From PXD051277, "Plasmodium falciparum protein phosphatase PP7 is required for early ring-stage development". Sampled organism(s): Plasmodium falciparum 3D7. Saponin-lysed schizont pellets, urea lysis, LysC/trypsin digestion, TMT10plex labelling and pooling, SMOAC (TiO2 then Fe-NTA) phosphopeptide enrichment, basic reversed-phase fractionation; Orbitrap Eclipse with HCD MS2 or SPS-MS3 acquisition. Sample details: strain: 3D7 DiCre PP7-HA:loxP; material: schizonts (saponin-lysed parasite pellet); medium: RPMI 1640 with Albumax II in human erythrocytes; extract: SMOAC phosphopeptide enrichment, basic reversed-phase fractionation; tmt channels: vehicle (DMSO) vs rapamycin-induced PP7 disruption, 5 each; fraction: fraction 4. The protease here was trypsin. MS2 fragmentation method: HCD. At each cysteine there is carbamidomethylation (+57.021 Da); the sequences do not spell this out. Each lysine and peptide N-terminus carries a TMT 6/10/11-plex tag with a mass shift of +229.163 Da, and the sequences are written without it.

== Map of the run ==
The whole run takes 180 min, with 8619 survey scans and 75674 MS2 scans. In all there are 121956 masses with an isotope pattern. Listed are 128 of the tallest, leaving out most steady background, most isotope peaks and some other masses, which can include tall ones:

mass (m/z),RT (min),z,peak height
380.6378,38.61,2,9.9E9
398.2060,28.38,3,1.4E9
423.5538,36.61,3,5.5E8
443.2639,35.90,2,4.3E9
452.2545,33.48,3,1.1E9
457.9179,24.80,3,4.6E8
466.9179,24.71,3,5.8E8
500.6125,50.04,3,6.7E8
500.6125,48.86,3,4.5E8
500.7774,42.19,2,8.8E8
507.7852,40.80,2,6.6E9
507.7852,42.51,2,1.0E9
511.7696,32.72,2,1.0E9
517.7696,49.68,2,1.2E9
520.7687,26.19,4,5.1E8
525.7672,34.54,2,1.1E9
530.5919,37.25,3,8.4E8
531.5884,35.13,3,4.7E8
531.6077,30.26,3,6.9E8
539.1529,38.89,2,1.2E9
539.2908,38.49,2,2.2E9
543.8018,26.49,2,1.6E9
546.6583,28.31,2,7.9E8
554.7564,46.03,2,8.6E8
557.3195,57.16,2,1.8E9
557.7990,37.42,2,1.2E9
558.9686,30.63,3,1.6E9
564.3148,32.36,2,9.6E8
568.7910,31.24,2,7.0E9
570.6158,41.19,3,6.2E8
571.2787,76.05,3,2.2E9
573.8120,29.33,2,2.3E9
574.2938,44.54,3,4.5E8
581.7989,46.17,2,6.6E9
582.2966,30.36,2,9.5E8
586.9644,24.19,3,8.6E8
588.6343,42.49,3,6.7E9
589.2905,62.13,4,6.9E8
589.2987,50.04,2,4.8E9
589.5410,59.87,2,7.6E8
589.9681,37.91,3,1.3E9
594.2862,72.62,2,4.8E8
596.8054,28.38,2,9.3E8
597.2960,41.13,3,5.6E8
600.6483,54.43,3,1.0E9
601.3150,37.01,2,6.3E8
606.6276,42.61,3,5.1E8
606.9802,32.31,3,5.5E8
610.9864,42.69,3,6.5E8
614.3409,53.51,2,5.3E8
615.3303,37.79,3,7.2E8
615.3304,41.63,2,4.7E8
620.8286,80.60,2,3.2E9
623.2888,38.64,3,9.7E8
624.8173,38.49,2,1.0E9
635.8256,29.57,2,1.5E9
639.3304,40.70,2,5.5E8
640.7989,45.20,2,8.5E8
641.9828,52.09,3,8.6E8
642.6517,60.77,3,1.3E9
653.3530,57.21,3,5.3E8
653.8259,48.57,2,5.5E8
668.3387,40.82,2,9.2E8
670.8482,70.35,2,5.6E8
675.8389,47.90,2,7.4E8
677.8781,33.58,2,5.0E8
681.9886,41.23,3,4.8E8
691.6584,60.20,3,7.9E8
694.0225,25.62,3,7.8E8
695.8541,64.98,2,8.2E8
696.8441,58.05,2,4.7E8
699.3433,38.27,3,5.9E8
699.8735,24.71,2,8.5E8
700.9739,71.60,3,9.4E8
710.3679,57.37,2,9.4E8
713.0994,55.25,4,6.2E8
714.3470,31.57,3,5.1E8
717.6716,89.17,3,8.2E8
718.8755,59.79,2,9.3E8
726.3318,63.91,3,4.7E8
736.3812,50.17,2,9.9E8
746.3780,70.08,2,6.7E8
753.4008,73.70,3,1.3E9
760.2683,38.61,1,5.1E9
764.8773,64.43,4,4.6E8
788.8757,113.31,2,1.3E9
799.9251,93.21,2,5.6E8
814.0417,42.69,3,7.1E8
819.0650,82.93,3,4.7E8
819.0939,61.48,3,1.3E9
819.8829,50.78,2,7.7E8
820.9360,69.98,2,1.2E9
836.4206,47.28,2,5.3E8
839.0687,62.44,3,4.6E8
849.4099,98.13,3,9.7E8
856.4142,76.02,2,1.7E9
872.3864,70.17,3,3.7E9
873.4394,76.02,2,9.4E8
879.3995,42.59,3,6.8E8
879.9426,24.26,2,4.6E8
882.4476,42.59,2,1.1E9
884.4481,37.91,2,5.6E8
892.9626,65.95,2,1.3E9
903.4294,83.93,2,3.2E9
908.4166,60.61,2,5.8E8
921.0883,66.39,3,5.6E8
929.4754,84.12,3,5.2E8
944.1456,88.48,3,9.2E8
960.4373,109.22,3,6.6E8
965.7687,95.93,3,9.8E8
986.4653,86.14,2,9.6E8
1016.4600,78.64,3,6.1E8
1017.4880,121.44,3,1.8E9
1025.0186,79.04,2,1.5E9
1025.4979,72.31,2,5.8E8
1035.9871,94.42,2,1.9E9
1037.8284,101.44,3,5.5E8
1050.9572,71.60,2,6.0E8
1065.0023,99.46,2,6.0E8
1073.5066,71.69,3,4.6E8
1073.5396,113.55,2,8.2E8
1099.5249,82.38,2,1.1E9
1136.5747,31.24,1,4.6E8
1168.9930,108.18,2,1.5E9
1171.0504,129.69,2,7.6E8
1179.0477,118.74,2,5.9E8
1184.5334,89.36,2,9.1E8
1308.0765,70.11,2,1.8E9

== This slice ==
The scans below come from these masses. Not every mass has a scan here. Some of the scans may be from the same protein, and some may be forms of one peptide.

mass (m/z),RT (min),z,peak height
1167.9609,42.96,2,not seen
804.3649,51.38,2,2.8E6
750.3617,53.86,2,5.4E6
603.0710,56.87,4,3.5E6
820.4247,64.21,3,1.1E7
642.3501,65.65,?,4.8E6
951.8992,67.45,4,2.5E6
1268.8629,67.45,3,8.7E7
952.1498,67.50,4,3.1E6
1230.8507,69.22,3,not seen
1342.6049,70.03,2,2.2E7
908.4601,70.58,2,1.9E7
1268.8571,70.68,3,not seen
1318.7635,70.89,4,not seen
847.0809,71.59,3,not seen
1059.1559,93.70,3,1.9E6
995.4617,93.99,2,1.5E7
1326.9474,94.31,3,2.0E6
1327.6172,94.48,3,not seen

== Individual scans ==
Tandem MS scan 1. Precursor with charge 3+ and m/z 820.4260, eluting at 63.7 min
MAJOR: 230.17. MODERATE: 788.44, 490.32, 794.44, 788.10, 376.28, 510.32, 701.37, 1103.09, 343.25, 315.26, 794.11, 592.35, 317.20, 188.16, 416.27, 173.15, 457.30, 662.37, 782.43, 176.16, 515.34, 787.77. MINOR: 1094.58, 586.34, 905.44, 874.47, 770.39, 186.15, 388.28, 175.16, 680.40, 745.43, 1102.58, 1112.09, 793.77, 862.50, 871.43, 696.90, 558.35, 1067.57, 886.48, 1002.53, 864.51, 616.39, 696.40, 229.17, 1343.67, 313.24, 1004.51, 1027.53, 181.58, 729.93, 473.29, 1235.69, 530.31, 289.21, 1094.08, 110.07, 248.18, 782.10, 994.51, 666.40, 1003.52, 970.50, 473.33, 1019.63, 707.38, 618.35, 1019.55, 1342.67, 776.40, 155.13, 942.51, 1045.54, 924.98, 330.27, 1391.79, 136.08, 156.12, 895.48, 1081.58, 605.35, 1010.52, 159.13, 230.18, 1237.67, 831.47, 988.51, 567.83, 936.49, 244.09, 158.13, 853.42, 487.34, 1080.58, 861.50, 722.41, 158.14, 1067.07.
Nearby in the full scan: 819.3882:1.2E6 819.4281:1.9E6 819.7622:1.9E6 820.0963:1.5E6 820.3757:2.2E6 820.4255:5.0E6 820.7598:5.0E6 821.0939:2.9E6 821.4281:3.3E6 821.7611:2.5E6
Peak assignments: 230.17 (intact tag), 315.26 (a1), 343.25 (b1), 376.28 (y1), 457.30 (b2), 473.29 (y2-NH3), 490.32 (y2), 510.32 (y5++), 530.31 (int(DKG)), 558.35 (a3), 567.83 (y6++), 586.34 (b3), 605.35 (y3), 618.35 (y7++), 662.37 (y4), 696.40 (y9++), 696.90 (y9++ M+1), 701.37 (b4), 770.39 (b5-H3PO4), 787.77 (precursor-H3PO4+++), 871.43 (b6-H3PO4), 936.49 (b14-H3PO4++), 970.50 (b7-H3PO4), 1019.63 (y5), 1027.53 (b8-H3PO4), 1342.67 (b11-H3PO4), 1343.67 (b11-H3PO4 M+1), 1391.79 (y9)
Best candidate: INEDS[Phospho]TVGVTDKGDNK, 90%; INEDST[Phospho]VGVTDKGDNK, 10%
These differ only in where the modification sits.
Source protein: SNF2 helicase, putative (PF3D7_0624600, C6KT82)

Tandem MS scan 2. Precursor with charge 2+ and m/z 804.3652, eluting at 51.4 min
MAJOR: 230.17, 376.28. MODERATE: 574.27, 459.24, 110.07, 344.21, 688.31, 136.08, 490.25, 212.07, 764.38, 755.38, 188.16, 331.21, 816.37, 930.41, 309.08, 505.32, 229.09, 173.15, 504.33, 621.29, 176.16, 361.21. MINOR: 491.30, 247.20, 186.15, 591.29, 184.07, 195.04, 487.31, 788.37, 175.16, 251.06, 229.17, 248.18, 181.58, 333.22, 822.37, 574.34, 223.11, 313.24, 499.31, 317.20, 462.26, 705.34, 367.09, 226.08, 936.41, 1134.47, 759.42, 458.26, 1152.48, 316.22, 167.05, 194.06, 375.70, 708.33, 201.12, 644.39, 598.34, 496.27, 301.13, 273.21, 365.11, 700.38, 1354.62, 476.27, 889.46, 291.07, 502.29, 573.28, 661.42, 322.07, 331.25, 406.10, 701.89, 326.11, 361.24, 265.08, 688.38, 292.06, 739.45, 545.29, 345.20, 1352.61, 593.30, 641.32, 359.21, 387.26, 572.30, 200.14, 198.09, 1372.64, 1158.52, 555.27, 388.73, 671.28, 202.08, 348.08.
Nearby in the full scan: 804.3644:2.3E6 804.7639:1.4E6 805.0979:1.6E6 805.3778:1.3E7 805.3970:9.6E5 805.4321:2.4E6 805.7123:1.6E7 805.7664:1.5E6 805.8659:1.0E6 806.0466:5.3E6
Peak assignments: 230.17 (intact tag), 333.22 (a1), 361.21 (b1), 376.28 (y1), 462.26 (a2), 490.25 (b2), 491.30 (y2), 574.34 (y3-H3PO4), 593.30 (a3), 621.29 (b3), 688.38 (y4-H3PO4), 708.33 (b4), 755.38 (precursor-H3PO4++), 822.37 (b5), 889.46 (y6-H3PO4), 936.41 (b6), 1134.47 (b8-H3PO4)
Best candidate: MEMSNNT[Phospho]DK, 98%
Source protein: SNF2 helicase, putative (PF3D7_0624600, C6KT82)

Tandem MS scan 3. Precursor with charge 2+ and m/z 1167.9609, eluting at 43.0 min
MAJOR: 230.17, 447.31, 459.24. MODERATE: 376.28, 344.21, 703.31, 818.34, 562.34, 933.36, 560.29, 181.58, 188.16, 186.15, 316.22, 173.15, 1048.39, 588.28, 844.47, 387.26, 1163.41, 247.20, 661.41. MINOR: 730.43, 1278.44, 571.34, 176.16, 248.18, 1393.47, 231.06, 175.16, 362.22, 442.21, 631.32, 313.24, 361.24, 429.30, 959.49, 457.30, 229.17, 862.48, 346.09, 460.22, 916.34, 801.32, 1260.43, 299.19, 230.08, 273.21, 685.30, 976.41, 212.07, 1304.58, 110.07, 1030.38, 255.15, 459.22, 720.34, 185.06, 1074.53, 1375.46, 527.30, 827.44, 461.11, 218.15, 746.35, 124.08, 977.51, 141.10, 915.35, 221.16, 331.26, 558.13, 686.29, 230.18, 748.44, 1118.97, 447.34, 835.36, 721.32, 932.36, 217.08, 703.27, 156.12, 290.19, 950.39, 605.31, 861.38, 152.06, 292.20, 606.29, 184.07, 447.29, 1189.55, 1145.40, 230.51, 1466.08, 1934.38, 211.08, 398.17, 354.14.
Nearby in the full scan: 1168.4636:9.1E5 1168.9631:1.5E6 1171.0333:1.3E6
Peak assignments: 230.08 (int(DN)), 230.17 (intact tag), 231.06 (int(DD)), 316.22 (a1), 344.21 (b1), 346.09 (int(DDD)), 376.28 (y1), 429.30 (y2-H2O), 442.21 (b2-NH3), 447.31 (y2), 459.24 (b2), 461.11 (int(DDDD)), 560.29 (a3), 562.34 (y3), 588.28 (b3), 661.41 (y4), 685.30 (b4-H2O), 686.29 (b4-NH3), 703.31 (b4), 730.43 (y5-H3PO4), 801.32 (b5-NH3), 818.34 (b5), 844.47 (y6-H3PO4), 915.35 (b6-H2O), 916.34 (b6-NH3), 933.36 (b6), 959.49 (y7-H3PO4), 1030.38 (b7-H2O), 1048.39 (b7), 1074.53 (y8-H3PO4), 1118.97 (precursor-H3PO4++), 1145.40 (b8-H2O), 1163.41 (b8), 1189.55 (y9-H3PO4), 1260.43 (b9-H2O), 1278.44 (b9), 1304.58 (y10-H3PO4), 1375.46 (b10-H2O), 1393.47 (b10)
Best candidate: NDEDDDDDDDNS[Phospho]VDAK, 99%
Source protein: SNF2 helicase, putative (PF3D7_0624600, C6KT82)

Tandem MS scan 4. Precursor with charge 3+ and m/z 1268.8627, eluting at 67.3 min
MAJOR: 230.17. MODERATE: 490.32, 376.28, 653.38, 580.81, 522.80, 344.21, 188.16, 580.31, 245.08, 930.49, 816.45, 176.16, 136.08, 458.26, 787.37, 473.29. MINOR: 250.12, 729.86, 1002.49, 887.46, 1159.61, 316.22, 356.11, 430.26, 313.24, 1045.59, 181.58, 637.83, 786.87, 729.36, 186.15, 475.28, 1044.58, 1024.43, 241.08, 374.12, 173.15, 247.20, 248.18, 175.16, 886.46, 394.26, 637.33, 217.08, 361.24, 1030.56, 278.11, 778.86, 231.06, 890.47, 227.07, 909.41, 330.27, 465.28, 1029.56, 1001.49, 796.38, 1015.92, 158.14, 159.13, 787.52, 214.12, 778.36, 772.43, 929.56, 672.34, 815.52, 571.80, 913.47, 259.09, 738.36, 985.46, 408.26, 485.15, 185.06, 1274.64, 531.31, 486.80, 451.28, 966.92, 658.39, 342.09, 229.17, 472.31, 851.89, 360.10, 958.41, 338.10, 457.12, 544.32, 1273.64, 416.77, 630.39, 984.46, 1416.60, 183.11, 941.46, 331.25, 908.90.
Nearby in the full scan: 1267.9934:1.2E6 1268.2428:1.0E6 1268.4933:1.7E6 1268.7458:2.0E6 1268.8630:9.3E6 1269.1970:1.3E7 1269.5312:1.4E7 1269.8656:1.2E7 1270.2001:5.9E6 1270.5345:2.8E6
Peak assignments: 136.08 (immonium Y), 230.17 (intact tag), 316.22 (a1), 342.09 (int(DDE-H2O)), 344.21 (b1), 356.11 (int(DEE-H2O)), 360.10 (int(DDE)), 374.12 (int(DEE)), 376.28 (y1), 408.26 (b3++), 430.26 (a2), 458.26 (b2), 465.28 (b4++), 472.31 (y2-H2O), 473.29 (y2-NH3), 490.32 (y2), 522.80 (b5++), 571.80 (b6-NH3++), 580.31 (b6++), 580.81 (b6++ M+1), 637.33 (b7++), 637.83 (b7++ M+1), 653.38 (y3), 729.36 (b9-H3PO4++), 729.86 (b9-H3PO4++ M+1), 786.87 (b10-H3PO4++), 787.37 (b10-H3PO4++ M+1), 787.52 (a3), 815.52 (b3), 816.45 (y4), 908.90 (b12-H3PO4++), 909.41 (b12-H3PO4++ M+1), 913.47 (y5-NH3), 929.56 (b4), 930.49 (y5), 1029.56 (y6), 1030.56 (y6 M+1), 1044.58 (b5), 1045.59 (b5 M+1), 1159.61 (b6)
Best candidate: NNKNDDNS[Phospho]DDEDDDEEEDEVNYYNK, 99%
Source protein: SNF2 helicase, putative (PF3D7_0624600, C6KT82)

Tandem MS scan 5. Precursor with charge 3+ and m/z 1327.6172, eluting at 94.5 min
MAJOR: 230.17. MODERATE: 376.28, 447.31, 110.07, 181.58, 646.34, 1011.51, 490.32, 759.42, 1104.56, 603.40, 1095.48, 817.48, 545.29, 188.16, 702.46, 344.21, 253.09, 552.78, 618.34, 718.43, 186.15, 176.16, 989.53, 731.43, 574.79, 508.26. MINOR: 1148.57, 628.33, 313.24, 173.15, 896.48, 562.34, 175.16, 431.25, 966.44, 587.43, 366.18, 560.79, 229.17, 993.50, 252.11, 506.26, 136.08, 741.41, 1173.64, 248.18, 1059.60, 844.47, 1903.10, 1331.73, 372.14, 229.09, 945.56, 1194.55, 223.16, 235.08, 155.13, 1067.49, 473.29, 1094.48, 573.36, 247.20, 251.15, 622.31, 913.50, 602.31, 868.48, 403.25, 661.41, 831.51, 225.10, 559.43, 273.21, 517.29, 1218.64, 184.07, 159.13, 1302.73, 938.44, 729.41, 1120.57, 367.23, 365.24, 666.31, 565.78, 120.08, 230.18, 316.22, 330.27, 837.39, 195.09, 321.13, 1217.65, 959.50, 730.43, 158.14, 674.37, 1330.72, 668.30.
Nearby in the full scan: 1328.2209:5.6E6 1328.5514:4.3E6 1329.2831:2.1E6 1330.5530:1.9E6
Peak assignments: 230.17 (intact tag), 376.28 (y1), 447.31 (y2), 552.78 (b6++), 559.43 (a1), 562.34 (y3), 587.43 (b1), 661.41 (y4), 702.46 (b2), 730.43 (y5-H3PO4), 731.43 (y5-H3PO4 M+1), 817.48 (b3), 844.47 (y6-H3PO4), 959.50 (y7-H3PO4), 989.53 (b5), 1104.56 (b6), 1217.65 (b7), 1302.73 (a8), 1330.72 (b8), 1331.73 (b8 M+1)
Best candidate: KDDGDDILVSKNDEDDDDDDDNS[Phospho]VDAK selected as M+2, 98%
Source protein: SNF2 helicase, putative (PF3D7_0624600, C6KT82)

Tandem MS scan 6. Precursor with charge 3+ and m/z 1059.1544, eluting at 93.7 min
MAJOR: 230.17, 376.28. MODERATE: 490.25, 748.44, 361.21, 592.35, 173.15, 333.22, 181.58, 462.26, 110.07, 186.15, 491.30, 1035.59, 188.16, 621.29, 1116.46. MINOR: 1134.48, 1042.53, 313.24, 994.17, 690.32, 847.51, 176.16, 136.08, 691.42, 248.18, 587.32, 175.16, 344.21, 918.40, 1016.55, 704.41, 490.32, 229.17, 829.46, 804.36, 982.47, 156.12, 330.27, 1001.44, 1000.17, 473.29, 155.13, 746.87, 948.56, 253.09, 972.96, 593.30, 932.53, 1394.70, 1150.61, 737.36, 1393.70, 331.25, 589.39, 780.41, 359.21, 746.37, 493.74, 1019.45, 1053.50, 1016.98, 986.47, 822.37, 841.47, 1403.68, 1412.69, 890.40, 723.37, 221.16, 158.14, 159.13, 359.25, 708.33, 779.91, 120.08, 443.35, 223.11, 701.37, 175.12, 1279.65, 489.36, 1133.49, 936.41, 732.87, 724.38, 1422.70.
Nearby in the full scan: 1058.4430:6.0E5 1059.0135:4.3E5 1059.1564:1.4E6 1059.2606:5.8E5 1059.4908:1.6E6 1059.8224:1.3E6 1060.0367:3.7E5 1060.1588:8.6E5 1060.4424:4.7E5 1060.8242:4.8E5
Compared with scan 2, the neutral mass is about 1567.73 Da heavier. Recurring here: scan 2's b1, b2, b3, b4, b5, b6, y1 and y2.
Peak assignments: 230.17 (intact tag), 333.22 (a1), 359.25 (y1-NH3), 361.21 (b1), 376.28 (y1), 462.26 (a2), 473.29 (y2-H2O), 490.25 (b2), 491.30 (y2), 592.35 (y3), 593.30 (a3), 621.29 (b3), 690.32 (b4-H2O), 691.42 (y4), 708.33 (b4), 746.37 (b9-H3PO4++), 746.87 (b9-H3PO4++ M+1), 748.44 (y5), 804.36 (b5-H2O), 822.37 (b5), 847.51 (y6), 918.40 (b6-H2O), 936.41 (b6), 948.56 (y7), 1019.45 (b7-H3PO4), 1134.48 (b8-H3PO4)
Best candidate: MEMSNNT[Phospho]DKINEDS[Phospho]TVGVTDK, 80%; MEMS[Phospho]NNT[Phospho]DKINEDSTVGVTDK, 15%
These differ only in where the modification sits.
Source protein: SNF2 helicase, putative (PF3D7_0624600, C6KT82)

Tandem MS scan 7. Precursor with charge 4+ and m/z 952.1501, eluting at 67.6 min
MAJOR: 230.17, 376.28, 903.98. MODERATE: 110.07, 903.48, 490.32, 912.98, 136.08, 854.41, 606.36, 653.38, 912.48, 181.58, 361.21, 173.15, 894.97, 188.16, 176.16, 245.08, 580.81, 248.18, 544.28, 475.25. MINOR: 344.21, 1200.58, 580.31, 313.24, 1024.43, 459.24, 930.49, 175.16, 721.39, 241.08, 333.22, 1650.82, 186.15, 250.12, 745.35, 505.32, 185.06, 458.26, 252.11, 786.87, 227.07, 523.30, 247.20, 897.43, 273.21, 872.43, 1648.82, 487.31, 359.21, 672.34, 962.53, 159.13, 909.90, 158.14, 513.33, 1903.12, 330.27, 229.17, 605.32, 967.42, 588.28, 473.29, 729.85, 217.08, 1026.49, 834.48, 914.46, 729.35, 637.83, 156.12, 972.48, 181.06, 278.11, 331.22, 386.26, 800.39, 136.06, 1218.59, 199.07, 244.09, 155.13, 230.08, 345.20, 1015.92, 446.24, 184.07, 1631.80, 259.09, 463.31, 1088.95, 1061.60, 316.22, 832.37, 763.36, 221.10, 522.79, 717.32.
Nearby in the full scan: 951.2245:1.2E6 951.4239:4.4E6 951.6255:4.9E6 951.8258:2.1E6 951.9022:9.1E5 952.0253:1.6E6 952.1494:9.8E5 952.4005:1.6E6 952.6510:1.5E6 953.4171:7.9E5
Peak assignments: 136.08 (immonium Y), 230.17 (intact tag), 316.22 (a1), 344.21 (b1), 376.28 (y1), 458.26 (b2), 473.29 (y2-NH3), 490.32 (y2), 522.79 (b5++), 523.30 (b5++ M+1), 580.31 (b6++), 580.81 (b6++ M+1), 653.38 (y3), 729.35 (b9-H3PO4++), 729.85 (b9-H3PO4++ M+1), 786.87 (b10-H3PO4++), 930.49 (y5)
Best candidate: NNKNDDNS[Phospho]DDEDDDEEEDEVNYYNK selected as M+1, 85%; NNKNDDN[Deamidated]S[Phospho]DDEDDDEEEDEVNYYNK, 5%
The 1 Da shift has two readings: isotope or deamidation.
Source protein: SNF2 helicase, putative (PF3D7_0624600, C6KT82)

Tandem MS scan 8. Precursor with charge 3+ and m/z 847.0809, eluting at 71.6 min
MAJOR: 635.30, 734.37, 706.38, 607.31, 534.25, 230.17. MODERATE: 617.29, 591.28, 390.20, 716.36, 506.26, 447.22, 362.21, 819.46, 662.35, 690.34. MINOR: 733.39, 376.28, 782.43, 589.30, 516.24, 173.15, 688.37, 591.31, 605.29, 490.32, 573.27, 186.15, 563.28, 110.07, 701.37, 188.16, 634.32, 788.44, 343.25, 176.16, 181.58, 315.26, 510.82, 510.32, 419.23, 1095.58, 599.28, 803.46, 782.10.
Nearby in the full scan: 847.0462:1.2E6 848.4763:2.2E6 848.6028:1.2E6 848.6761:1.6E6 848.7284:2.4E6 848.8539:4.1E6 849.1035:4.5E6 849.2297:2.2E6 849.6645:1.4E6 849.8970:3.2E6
Peak assignments: 230.17 (intact tag), 315.26 (a1), 343.25 (b1), 376.28 (y1), 490.32 (y2), 510.32 (y5++), 510.82 (y5++ M+1), 701.37 (b4)
Best candidate: INEDS[Phospho]TVGVT[Phospho]DKGDNK, 45%; INEDS[Phospho]T[Phospho]VGVTDKGDNK, 35%; INEDST[Phospho]VGVT[Phospho]DKGDNK, 10%
These differ only in where the modification sits.
Source protein: SNF2 helicase, putative (PF3D7_0624600, C6KT82)

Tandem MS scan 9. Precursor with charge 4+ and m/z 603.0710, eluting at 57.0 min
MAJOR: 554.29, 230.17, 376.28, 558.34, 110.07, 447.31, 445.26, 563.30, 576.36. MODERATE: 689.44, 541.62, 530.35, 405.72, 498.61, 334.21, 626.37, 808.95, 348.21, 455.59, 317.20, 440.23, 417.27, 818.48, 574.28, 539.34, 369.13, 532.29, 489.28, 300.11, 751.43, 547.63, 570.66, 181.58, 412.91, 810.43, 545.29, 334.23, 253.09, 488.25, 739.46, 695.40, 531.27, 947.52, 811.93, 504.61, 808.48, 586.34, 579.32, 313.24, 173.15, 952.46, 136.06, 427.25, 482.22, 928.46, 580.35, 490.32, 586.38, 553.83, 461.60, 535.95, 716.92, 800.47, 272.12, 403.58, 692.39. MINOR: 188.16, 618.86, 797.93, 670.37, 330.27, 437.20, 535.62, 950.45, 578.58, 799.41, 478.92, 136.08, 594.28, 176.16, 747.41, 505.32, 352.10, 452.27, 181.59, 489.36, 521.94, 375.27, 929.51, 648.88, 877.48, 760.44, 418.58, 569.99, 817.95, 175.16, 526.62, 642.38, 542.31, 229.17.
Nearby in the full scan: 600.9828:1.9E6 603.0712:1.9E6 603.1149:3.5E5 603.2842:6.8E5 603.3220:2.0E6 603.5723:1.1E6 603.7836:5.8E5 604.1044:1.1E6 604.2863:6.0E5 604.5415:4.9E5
Peak assignments: 110.07 (immonium H), 230.17 (intact tag), 253.09 (int(HD)), 317.20 (b1), 348.21 (b4++), 376.28 (y1), 405.72 (b5++), 417.27 (a2), 427.25 (b2-H2O), 440.23 (b6-H3PO4++), 445.26 (b2), 447.31 (y2), 488.25 (b8+++), 530.35 (a3), 531.27 (b9+++), 558.34 (b3), 574.28 (b10+++), 576.36 (y3), 578.58 (precursor-H3PO4++++), 618.86 (b7-H3PO4++), 689.44 (y4), 695.40 (b4), 716.92 (y8++), 747.41 (b9-H3PO4++), 751.43 (y9-H3PO4++), 800.47 (y5-H2O), 808.95 (y10-H3PO4++), 810.43 (b5), 811.93 (b10-H3PO4++), 818.48 (y5), 877.48 (y11-H3PO4++), 929.51 (y6-H2O), 947.52 (y6)
Best candidate: SQLHDS[Phospho]KQEELEAK, 99%
Source protein: SNF2 helicase, putative (PF3D7_0624600, C6KT82)

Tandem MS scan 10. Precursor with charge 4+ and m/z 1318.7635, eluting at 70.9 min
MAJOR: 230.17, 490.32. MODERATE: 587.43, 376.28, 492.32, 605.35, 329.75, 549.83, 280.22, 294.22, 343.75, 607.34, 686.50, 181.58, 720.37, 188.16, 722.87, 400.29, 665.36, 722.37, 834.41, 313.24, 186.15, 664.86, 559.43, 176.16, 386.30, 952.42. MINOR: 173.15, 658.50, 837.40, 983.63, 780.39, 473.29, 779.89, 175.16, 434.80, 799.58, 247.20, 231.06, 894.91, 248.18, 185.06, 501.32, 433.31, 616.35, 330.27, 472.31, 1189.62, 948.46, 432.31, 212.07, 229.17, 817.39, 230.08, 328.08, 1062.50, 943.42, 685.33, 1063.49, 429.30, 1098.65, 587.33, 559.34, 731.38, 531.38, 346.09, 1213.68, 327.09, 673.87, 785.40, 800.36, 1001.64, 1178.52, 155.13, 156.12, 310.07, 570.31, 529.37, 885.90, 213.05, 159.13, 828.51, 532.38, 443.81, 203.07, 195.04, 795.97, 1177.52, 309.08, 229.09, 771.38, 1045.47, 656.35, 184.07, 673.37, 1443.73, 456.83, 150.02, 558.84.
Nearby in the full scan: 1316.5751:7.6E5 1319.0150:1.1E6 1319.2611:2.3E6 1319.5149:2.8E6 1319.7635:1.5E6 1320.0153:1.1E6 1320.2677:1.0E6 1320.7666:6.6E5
Peak assignments: 203.07 (int(DD-CO)), 229.09 (int(NN)), 230.08 (int(ND)), 230.17 (intact tag), 231.06 (int(DD)), 294.22 (b1++), 343.75 (b2++), 346.09 (int(DDD)), 376.28 (y1), 400.29 (b3++), 434.80 (b4-H3PO4++), 472.31 (y2-H2O), 473.29 (y2-NH3), 490.32 (y2), 492.32 (b5-H3PO4++), 549.83 (b6-H3PO4++), 559.43 (a1), 587.33 (y3-H2O), 587.43 (b1), 605.35 (y3), 607.34 (b7-H3PO4++), 658.50 (a2), 664.86 (b8-H3PO4++), 665.36 (b8-H3PO4++ M+1), 686.50 (b2), 720.37 (y4), 722.37 (b9-H3PO4++), 722.87 (b9-H3PO4++ M+1), 779.89 (b10-H3PO4++), 780.39 (b10-H3PO4++ M+1), 799.58 (b3), 817.39 (y5-NH3), 834.41 (y5), 837.40 (b11-H3PO4++), 894.91 (b12-H3PO4++), 948.46 (y6), 952.42 (b13-H3PO4++), 983.63 (b5-H3PO4), 1045.47 (y7-NH3), 1062.50 (y7), 1098.65 (b6-H3PO4), 1177.52 (y8), 1178.52 (y8 M+1), 1213.68 (b7-H3PO4), 1443.73 (b9-H3PO4)
Best candidate: KVIS[Phospho]DDDDDDDDDENS[Phospho]NDDNKS[Phospho]EDNNNDDNNNDDNK, 95%
Source protein: SNF2 helicase, putative (PF3D7_0624600, C6KT82)

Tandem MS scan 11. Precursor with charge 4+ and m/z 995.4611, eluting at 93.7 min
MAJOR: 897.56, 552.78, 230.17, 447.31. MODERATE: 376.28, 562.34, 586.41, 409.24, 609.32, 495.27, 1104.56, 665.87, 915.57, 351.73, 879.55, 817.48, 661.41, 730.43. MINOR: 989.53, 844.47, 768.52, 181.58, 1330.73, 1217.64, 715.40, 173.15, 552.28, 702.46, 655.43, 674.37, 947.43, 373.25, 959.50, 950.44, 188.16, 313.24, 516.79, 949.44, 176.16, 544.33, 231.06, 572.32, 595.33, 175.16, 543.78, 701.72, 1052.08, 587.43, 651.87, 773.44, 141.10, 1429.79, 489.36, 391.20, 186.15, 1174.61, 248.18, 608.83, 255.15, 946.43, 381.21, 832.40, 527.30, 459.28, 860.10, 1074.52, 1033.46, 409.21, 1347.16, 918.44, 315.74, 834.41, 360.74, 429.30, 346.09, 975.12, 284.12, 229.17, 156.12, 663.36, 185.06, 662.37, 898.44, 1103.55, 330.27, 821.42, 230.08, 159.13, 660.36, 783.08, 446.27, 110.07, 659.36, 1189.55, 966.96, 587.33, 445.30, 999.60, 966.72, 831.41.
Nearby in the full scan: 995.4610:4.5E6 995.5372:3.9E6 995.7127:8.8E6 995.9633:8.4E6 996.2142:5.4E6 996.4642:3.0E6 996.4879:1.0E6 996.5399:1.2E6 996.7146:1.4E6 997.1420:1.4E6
Relative to scan 3, this peptide measures about 1643.91 Da heavier. Recurring here: that scan's y1, y2, y3 and y4.
Peak assignments: 230.08 (int(ND)), 230.17 (intact tag), 231.06 (int(DD)), 346.09 (int(DDD)), 351.73 (b2++), 376.28 (y1), 409.24 (b3++), 429.30 (y2-H2O), 445.30 (int(SK)), 447.31 (y2), 495.27 (b5++), 543.78 (b6-H2O++), 544.33 (y3-H2O), 552.78 (b6++), 562.34 (y3), 587.33 (int(KND)), 587.43 (b1), 609.32 (b7++), 661.41 (y4), 665.87 (b8++), 674.37 (int(SKND)), 701.72 (b13+++), 702.46 (b2), 715.40 (b9++), 730.43 (y5-H3PO4), 783.08 (b15+++), 817.48 (b3), 821.42 (b16+++), 844.47 (y6-H3PO4), 959.50 (y7-H3PO4), 989.53 (b5), 1052.08 (b13++), 1074.52 (y8-H3PO4), 1104.56 (b6), 1189.55 (y9-H3PO4), 1217.64 (b7), 1330.73 (b8), 1429.79 (b9)
Best candidate: KDDGDDILVSKNDEDDDDDDDNS[Phospho]VDAK, 99%
Source protein: SNF2 helicase, putative (PF3D7_0624600, C6KT82)

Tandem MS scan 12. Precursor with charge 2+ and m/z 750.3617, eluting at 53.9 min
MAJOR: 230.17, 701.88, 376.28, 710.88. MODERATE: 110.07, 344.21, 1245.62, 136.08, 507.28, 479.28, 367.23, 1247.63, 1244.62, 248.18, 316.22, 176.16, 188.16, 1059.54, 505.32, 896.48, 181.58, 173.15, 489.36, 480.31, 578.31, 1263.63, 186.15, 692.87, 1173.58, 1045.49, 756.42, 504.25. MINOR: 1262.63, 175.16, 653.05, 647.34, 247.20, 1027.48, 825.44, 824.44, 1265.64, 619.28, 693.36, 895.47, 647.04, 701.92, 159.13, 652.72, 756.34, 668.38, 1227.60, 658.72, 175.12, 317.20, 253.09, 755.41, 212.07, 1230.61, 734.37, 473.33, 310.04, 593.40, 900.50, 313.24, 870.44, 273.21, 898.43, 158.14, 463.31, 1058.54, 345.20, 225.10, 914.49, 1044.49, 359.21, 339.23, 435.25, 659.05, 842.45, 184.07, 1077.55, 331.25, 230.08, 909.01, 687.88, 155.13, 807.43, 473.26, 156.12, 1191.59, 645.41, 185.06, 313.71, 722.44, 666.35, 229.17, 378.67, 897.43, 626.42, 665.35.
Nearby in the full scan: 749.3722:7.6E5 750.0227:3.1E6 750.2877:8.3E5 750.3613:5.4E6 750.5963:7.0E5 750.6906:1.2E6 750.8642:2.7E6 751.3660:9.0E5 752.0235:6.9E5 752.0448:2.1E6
Peak assignments: 136.08 (immonium Y), 230.17 (intact tag), 316.22 (a1), 344.21 (b1), 376.28 (y1), 479.28 (a2), 505.32 (y2), 507.28 (b2), 578.31 (b3), 647.34 (b4-H3PO4), 668.38 (y3), 734.37 (b5-H3PO4), 755.41 (y4), 824.44 (y5-H3PO4), 825.44 (y5-H3PO4 M+1), 895.47 (y6-H3PO4), 897.43 (b6-H3PO4), 1058.54 (y7-H3PO4)
Best candidate: NYAS[Phospho]SYEK, 80%; NYASS[Phospho]YEK, 20%
These differ only in where the modification sits.
Source protein: SNF2 helicase, putative (PF3D7_0624600, C6KT82)

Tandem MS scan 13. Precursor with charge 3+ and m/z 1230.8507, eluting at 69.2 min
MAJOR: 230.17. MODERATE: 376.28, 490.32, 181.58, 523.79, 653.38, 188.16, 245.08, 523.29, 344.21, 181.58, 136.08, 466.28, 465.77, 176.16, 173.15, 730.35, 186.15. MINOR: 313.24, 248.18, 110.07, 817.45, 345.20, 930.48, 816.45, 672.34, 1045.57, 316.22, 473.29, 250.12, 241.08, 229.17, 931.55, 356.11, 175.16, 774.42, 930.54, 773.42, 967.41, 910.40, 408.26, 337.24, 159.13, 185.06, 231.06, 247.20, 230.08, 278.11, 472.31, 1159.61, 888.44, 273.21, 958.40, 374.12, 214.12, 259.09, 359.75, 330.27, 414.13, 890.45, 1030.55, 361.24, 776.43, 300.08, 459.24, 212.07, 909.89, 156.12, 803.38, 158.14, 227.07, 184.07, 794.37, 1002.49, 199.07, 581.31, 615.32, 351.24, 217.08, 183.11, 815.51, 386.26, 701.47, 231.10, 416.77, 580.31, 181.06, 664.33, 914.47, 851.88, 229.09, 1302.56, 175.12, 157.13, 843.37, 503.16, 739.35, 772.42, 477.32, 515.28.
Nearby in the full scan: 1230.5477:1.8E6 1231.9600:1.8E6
Compared with scan 4, this peptide measures about 114.04 Da lighter. Shared peaks include scan 4's b1, y1, y2, y3, y4 and y5. Moved by the same mass, divided by the ion's charge: scan 4's b3 to 701.47 (b2 here), b3++ to 351.24 (b2++ here), b4 to 815.51 (b3 here), b4++ to 408.26 (b3++ here), b5 to 930.54 (b4 here).
Peak assignments: 136.08 (immonium Y), 230.17 (intact tag), 316.22 (a1), 344.21 (b1), 351.24 (b2++), 356.11 (int(DEE-H2O)), 374.12 (int(DEE)), 376.28 (y1), 408.26 (b3++), 465.77 (b4++), 466.28 (b4++ M+1), 472.31 (y2-H2O), 473.29 (y2-NH3), 490.32 (y2), 503.16 (int(DEEE)), 515.28 (y6++), 523.29 (b5++), 523.79 (b5++ M+1), 580.31 (b6++), 653.38 (y3), 672.34 (b8-H3PO4++), 701.47 (b2), 794.37 (b10-H3PO4++), 815.51 (b3), 816.45 (y4), 851.88 (b11-H3PO4++), 930.48 (y5), 930.54 (b4), 931.55 (b4 M+1), 1045.57 (b5), 1159.61 (b6)
Best candidate: NKNDDNS[Phospho]DDEDDDEEEDEVNYYNK, 95%
Source protein: SNF2 helicase, putative (PF3D7_0624600, C6KT82)

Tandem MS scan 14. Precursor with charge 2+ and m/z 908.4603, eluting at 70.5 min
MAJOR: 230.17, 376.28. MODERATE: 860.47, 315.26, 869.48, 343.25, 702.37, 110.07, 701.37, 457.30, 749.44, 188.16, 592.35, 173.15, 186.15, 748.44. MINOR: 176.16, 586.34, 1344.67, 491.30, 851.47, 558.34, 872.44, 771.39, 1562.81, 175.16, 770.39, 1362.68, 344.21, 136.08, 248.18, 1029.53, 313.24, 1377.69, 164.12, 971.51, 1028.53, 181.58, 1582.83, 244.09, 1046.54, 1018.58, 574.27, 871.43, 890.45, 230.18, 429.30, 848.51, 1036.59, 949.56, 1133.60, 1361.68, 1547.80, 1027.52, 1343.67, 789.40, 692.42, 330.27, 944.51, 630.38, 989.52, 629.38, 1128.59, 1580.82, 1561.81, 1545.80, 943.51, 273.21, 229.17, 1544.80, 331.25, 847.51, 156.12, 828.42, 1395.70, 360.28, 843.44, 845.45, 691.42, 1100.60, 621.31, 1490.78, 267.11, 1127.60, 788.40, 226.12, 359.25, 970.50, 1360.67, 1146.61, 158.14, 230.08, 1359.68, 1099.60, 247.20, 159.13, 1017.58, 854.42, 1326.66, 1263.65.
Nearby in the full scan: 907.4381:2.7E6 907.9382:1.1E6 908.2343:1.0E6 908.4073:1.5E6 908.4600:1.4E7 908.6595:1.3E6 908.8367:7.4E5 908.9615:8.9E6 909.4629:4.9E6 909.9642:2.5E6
Compared with scan 1, the neutral mass is about 643.35 Da lighter. Recurring here: scan 1's b1, b2, b3, b4 and y1. Moved by the same mass: scan 1's y9 to 748.44 (y5 here).
Peak assignments: 230.17 (intact tag), 315.26 (a1), 343.25 (b1), 359.25 (y1-NH3), 376.28 (y1), 429.30 (a2), 457.30 (b2), 491.30 (y2), 558.34 (a3), 586.34 (b3), 592.35 (y3), 691.42 (y4), 701.37 (b4), 748.44 (y5), 770.39 (b5-H2O), 788.40 (b5), 847.51 (y6), 871.43 (b6-H3PO4), 970.50 (b7-H3PO4), 1017.58 (y8-H3PO4), 1027.52 (b8-H3PO4), 1028.53 (y7), 1029.53 (y7 M+1)
Best candidate: INEDST[Phospho]VGVTDK, 95%; INEDS[Phospho]TVGVTDK, 5%
These differ only in where the modification sits.
Source protein: SNF2 helicase, putative (PF3D7_0624600, C6KT82)

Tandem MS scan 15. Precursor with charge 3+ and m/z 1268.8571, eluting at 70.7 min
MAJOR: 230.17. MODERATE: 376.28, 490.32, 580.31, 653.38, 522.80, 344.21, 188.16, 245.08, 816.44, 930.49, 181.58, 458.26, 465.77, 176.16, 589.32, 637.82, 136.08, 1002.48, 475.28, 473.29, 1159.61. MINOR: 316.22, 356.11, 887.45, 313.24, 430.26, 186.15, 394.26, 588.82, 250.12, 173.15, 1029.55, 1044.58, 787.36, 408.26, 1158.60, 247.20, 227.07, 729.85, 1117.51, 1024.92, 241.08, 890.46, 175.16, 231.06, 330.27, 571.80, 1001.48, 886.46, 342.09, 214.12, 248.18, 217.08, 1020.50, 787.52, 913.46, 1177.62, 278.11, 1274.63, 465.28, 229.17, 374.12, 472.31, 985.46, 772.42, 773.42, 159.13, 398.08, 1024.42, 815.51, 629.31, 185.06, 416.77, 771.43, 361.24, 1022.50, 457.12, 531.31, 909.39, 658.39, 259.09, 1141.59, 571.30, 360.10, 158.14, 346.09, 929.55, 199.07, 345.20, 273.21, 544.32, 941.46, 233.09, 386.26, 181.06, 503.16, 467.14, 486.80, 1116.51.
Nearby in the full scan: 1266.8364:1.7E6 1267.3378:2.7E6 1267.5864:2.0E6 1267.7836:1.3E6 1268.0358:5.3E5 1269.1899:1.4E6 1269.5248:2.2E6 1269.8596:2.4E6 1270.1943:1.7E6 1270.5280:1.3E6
The same precursor as scan 4, but 3 min later. Shared peaks include scan 4's b6, b6++, y1, y2, y3, y4, y5 and y6.
Peak assignments: 136.08 (immonium Y), 230.17 (intact tag), 316.22 (a1), 342.09 (int(DDE-H2O)), 344.21 (b1), 346.09 (int(DDD)), 356.11 (int(DEE-H2O)), 360.10 (int(DDE)), 374.12 (int(DEE)), 376.28 (y1), 408.26 (b3++), 430.26 (a2), 458.26 (b2), 465.28 (b4++), 472.31 (y2-H2O), 473.29 (y2-NH3), 490.32 (y2), 503.16 (int(DEEE)), 522.80 (b5++), 571.30 (b6-H2O++), 571.80 (b6-NH3++), 580.31 (b6++), 653.38 (y3), 787.52 (a3), 815.51 (b3), 816.44 (y4), 913.46 (y5-NH3), 929.55 (b4), 930.49 (y5), 1029.55 (y6), 1044.58 (b5), 1158.60 (y7), 1159.61 (b6)
Best candidate: NNKNDDNS[Phospho]DDEDDDEEEDEVNYYNK, 99%
Source protein: SNF2 helicase, putative (PF3D7_0624600, C6KT82)

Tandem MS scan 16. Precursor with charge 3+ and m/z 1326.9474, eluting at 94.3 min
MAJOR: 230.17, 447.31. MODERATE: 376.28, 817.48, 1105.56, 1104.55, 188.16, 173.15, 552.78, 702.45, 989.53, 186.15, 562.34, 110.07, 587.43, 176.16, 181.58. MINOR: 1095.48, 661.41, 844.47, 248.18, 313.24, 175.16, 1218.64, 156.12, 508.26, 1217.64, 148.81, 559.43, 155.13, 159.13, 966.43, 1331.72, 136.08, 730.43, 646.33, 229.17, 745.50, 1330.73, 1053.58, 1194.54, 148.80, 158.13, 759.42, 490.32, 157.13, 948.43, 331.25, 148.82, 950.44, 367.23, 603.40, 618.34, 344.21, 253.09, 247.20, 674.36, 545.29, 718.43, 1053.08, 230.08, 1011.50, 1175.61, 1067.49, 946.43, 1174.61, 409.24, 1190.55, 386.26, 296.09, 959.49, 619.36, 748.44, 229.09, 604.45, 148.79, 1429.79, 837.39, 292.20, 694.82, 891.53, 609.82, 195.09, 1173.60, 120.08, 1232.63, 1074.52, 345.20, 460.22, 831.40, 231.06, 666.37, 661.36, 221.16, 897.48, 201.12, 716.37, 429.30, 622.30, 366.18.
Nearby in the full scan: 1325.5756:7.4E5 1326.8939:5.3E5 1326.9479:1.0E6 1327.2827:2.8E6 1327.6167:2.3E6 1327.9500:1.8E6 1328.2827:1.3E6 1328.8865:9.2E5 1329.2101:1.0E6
Same neutral mass as scan 11, in a different charge state. Shared peaks include that scan's b6++, b7, b8, b9, y1, y2, y3 and y4.
Peak assignments: 230.17 (intact tag), 376.28 (y1), 409.24 (b3++), 429.30 (y2-H2O), 447.31 (y2), 552.78 (b6++), 559.43 (a1), 562.34 (y3), 587.43 (b1), 661.41 (y4), 674.36 (int(SKND)), 702.45 (b2), 716.37 (int(KNDE)), 730.43 (y5-H3PO4), 817.48 (b3), 844.47 (y6-H3PO4), 959.49 (y7-H3PO4), 989.53 (b5), 1074.52 (y8-H3PO4), 1104.55 (b6), 1105.56 (b6 M+1), 1217.64 (b7), 1218.64 (b7 M+1), 1330.73 (b8), 1331.72 (b8 M+1), 1429.79 (b9)
Best candidate: KDDGDDILVSKNDEDDDDDDDNS[Phospho]VDAK, 95%
Source protein: SNF2 helicase, putative (PF3D7_0624600, C6KT82)

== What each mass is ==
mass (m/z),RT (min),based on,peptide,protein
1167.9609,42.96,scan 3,NDEDDDDDDDNS[Phospho]VDAK,"SNF2 helicase, putative (C6KT82)"
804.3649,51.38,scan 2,MEMSNNT[Phospho]DK,"SNF2 helicase, putative (C6KT82)"
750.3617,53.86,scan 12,NYAS[Phospho]SYEK (site uncertain),"SNF2 helicase, putative (C6KT82)"
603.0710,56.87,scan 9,SQLHDS[Phospho]KQEELEAK,"SNF2 helicase, putative (C6KT82)"
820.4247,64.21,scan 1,INEDS[Phospho]TVGVTDKGDNK (site uncertain),"SNF2 helicase, putative (C6KT82)"
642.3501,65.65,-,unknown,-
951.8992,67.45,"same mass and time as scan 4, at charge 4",NNKNDDNS[Phospho]DDEDDDEEEDEVNYYNK,"SNF2 helicase, putative (C6KT82)"
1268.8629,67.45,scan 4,NNKNDDNS[Phospho]DDEDDDEEEDEVNYYNK,"SNF2 helicase, putative (C6KT82)"
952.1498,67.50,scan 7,NNKNDDNS[Phospho]DDEDDDEEEDEVNYYNK selected as M+1,"SNF2 helicase, putative (C6KT82)"
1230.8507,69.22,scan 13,NKNDDNS[Phospho]DDEDDDEEEDEVNYYNK,"SNF2 helicase, putative (C6KT82)"
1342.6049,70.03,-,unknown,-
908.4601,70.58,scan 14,INEDST[Phospho]VGVTDK (site uncertain),"SNF2 helicase, putative (C6KT82)"
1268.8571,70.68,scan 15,NNKNDDNS[Phospho]DDEDDDEEEDEVNYYNK,"SNF2 helicase, putative (C6KT82)"
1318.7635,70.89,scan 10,KVIS[Phospho]DDDDDDDDDENS[Phospho]NDDNKS[Phospho]EDNNNDDNNNDDNK,"SNF2 helicase, putative (C6KT82)"
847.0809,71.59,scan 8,INEDS[Phospho]TVGVT[Phospho]DKGDNK (site uncertain),"SNF2 helicase, putative (C6KT82)"
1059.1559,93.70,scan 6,MEMSNNT[Phospho]DKINEDS[Phospho]TVGVTDK (site uncertain),"SNF2 helicase, putative (C6KT82)"
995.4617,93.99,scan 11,KDDGDDILVSKNDEDDDDDDDNS[Phospho]VDAK,"SNF2 helicase, putative (C6KT82)"
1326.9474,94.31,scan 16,KDDGDDILVSKNDEDDDDDDDNS[Phospho]VDAK,"SNF2 helicase, putative (C6KT82)"
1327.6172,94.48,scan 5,KDDGDDILVSKNDEDDDDDDDNS[Phospho]VDAK selected as M+2,"SNF2 helicase, putative (C6KT82)"

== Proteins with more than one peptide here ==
- Scans 1, 2, 3, 4, 5, 6, 7, 8, 9, 10, 11, 12, 13, 14, 15 and 16: 11 peptides of SNF2 helicase, putative (PF3D7_0624600, C6KT82). These scans cover residues 741-748, 861-885, 892-927, 979-1003, 1305-1331 and 1593-1606 of its 2719 residues.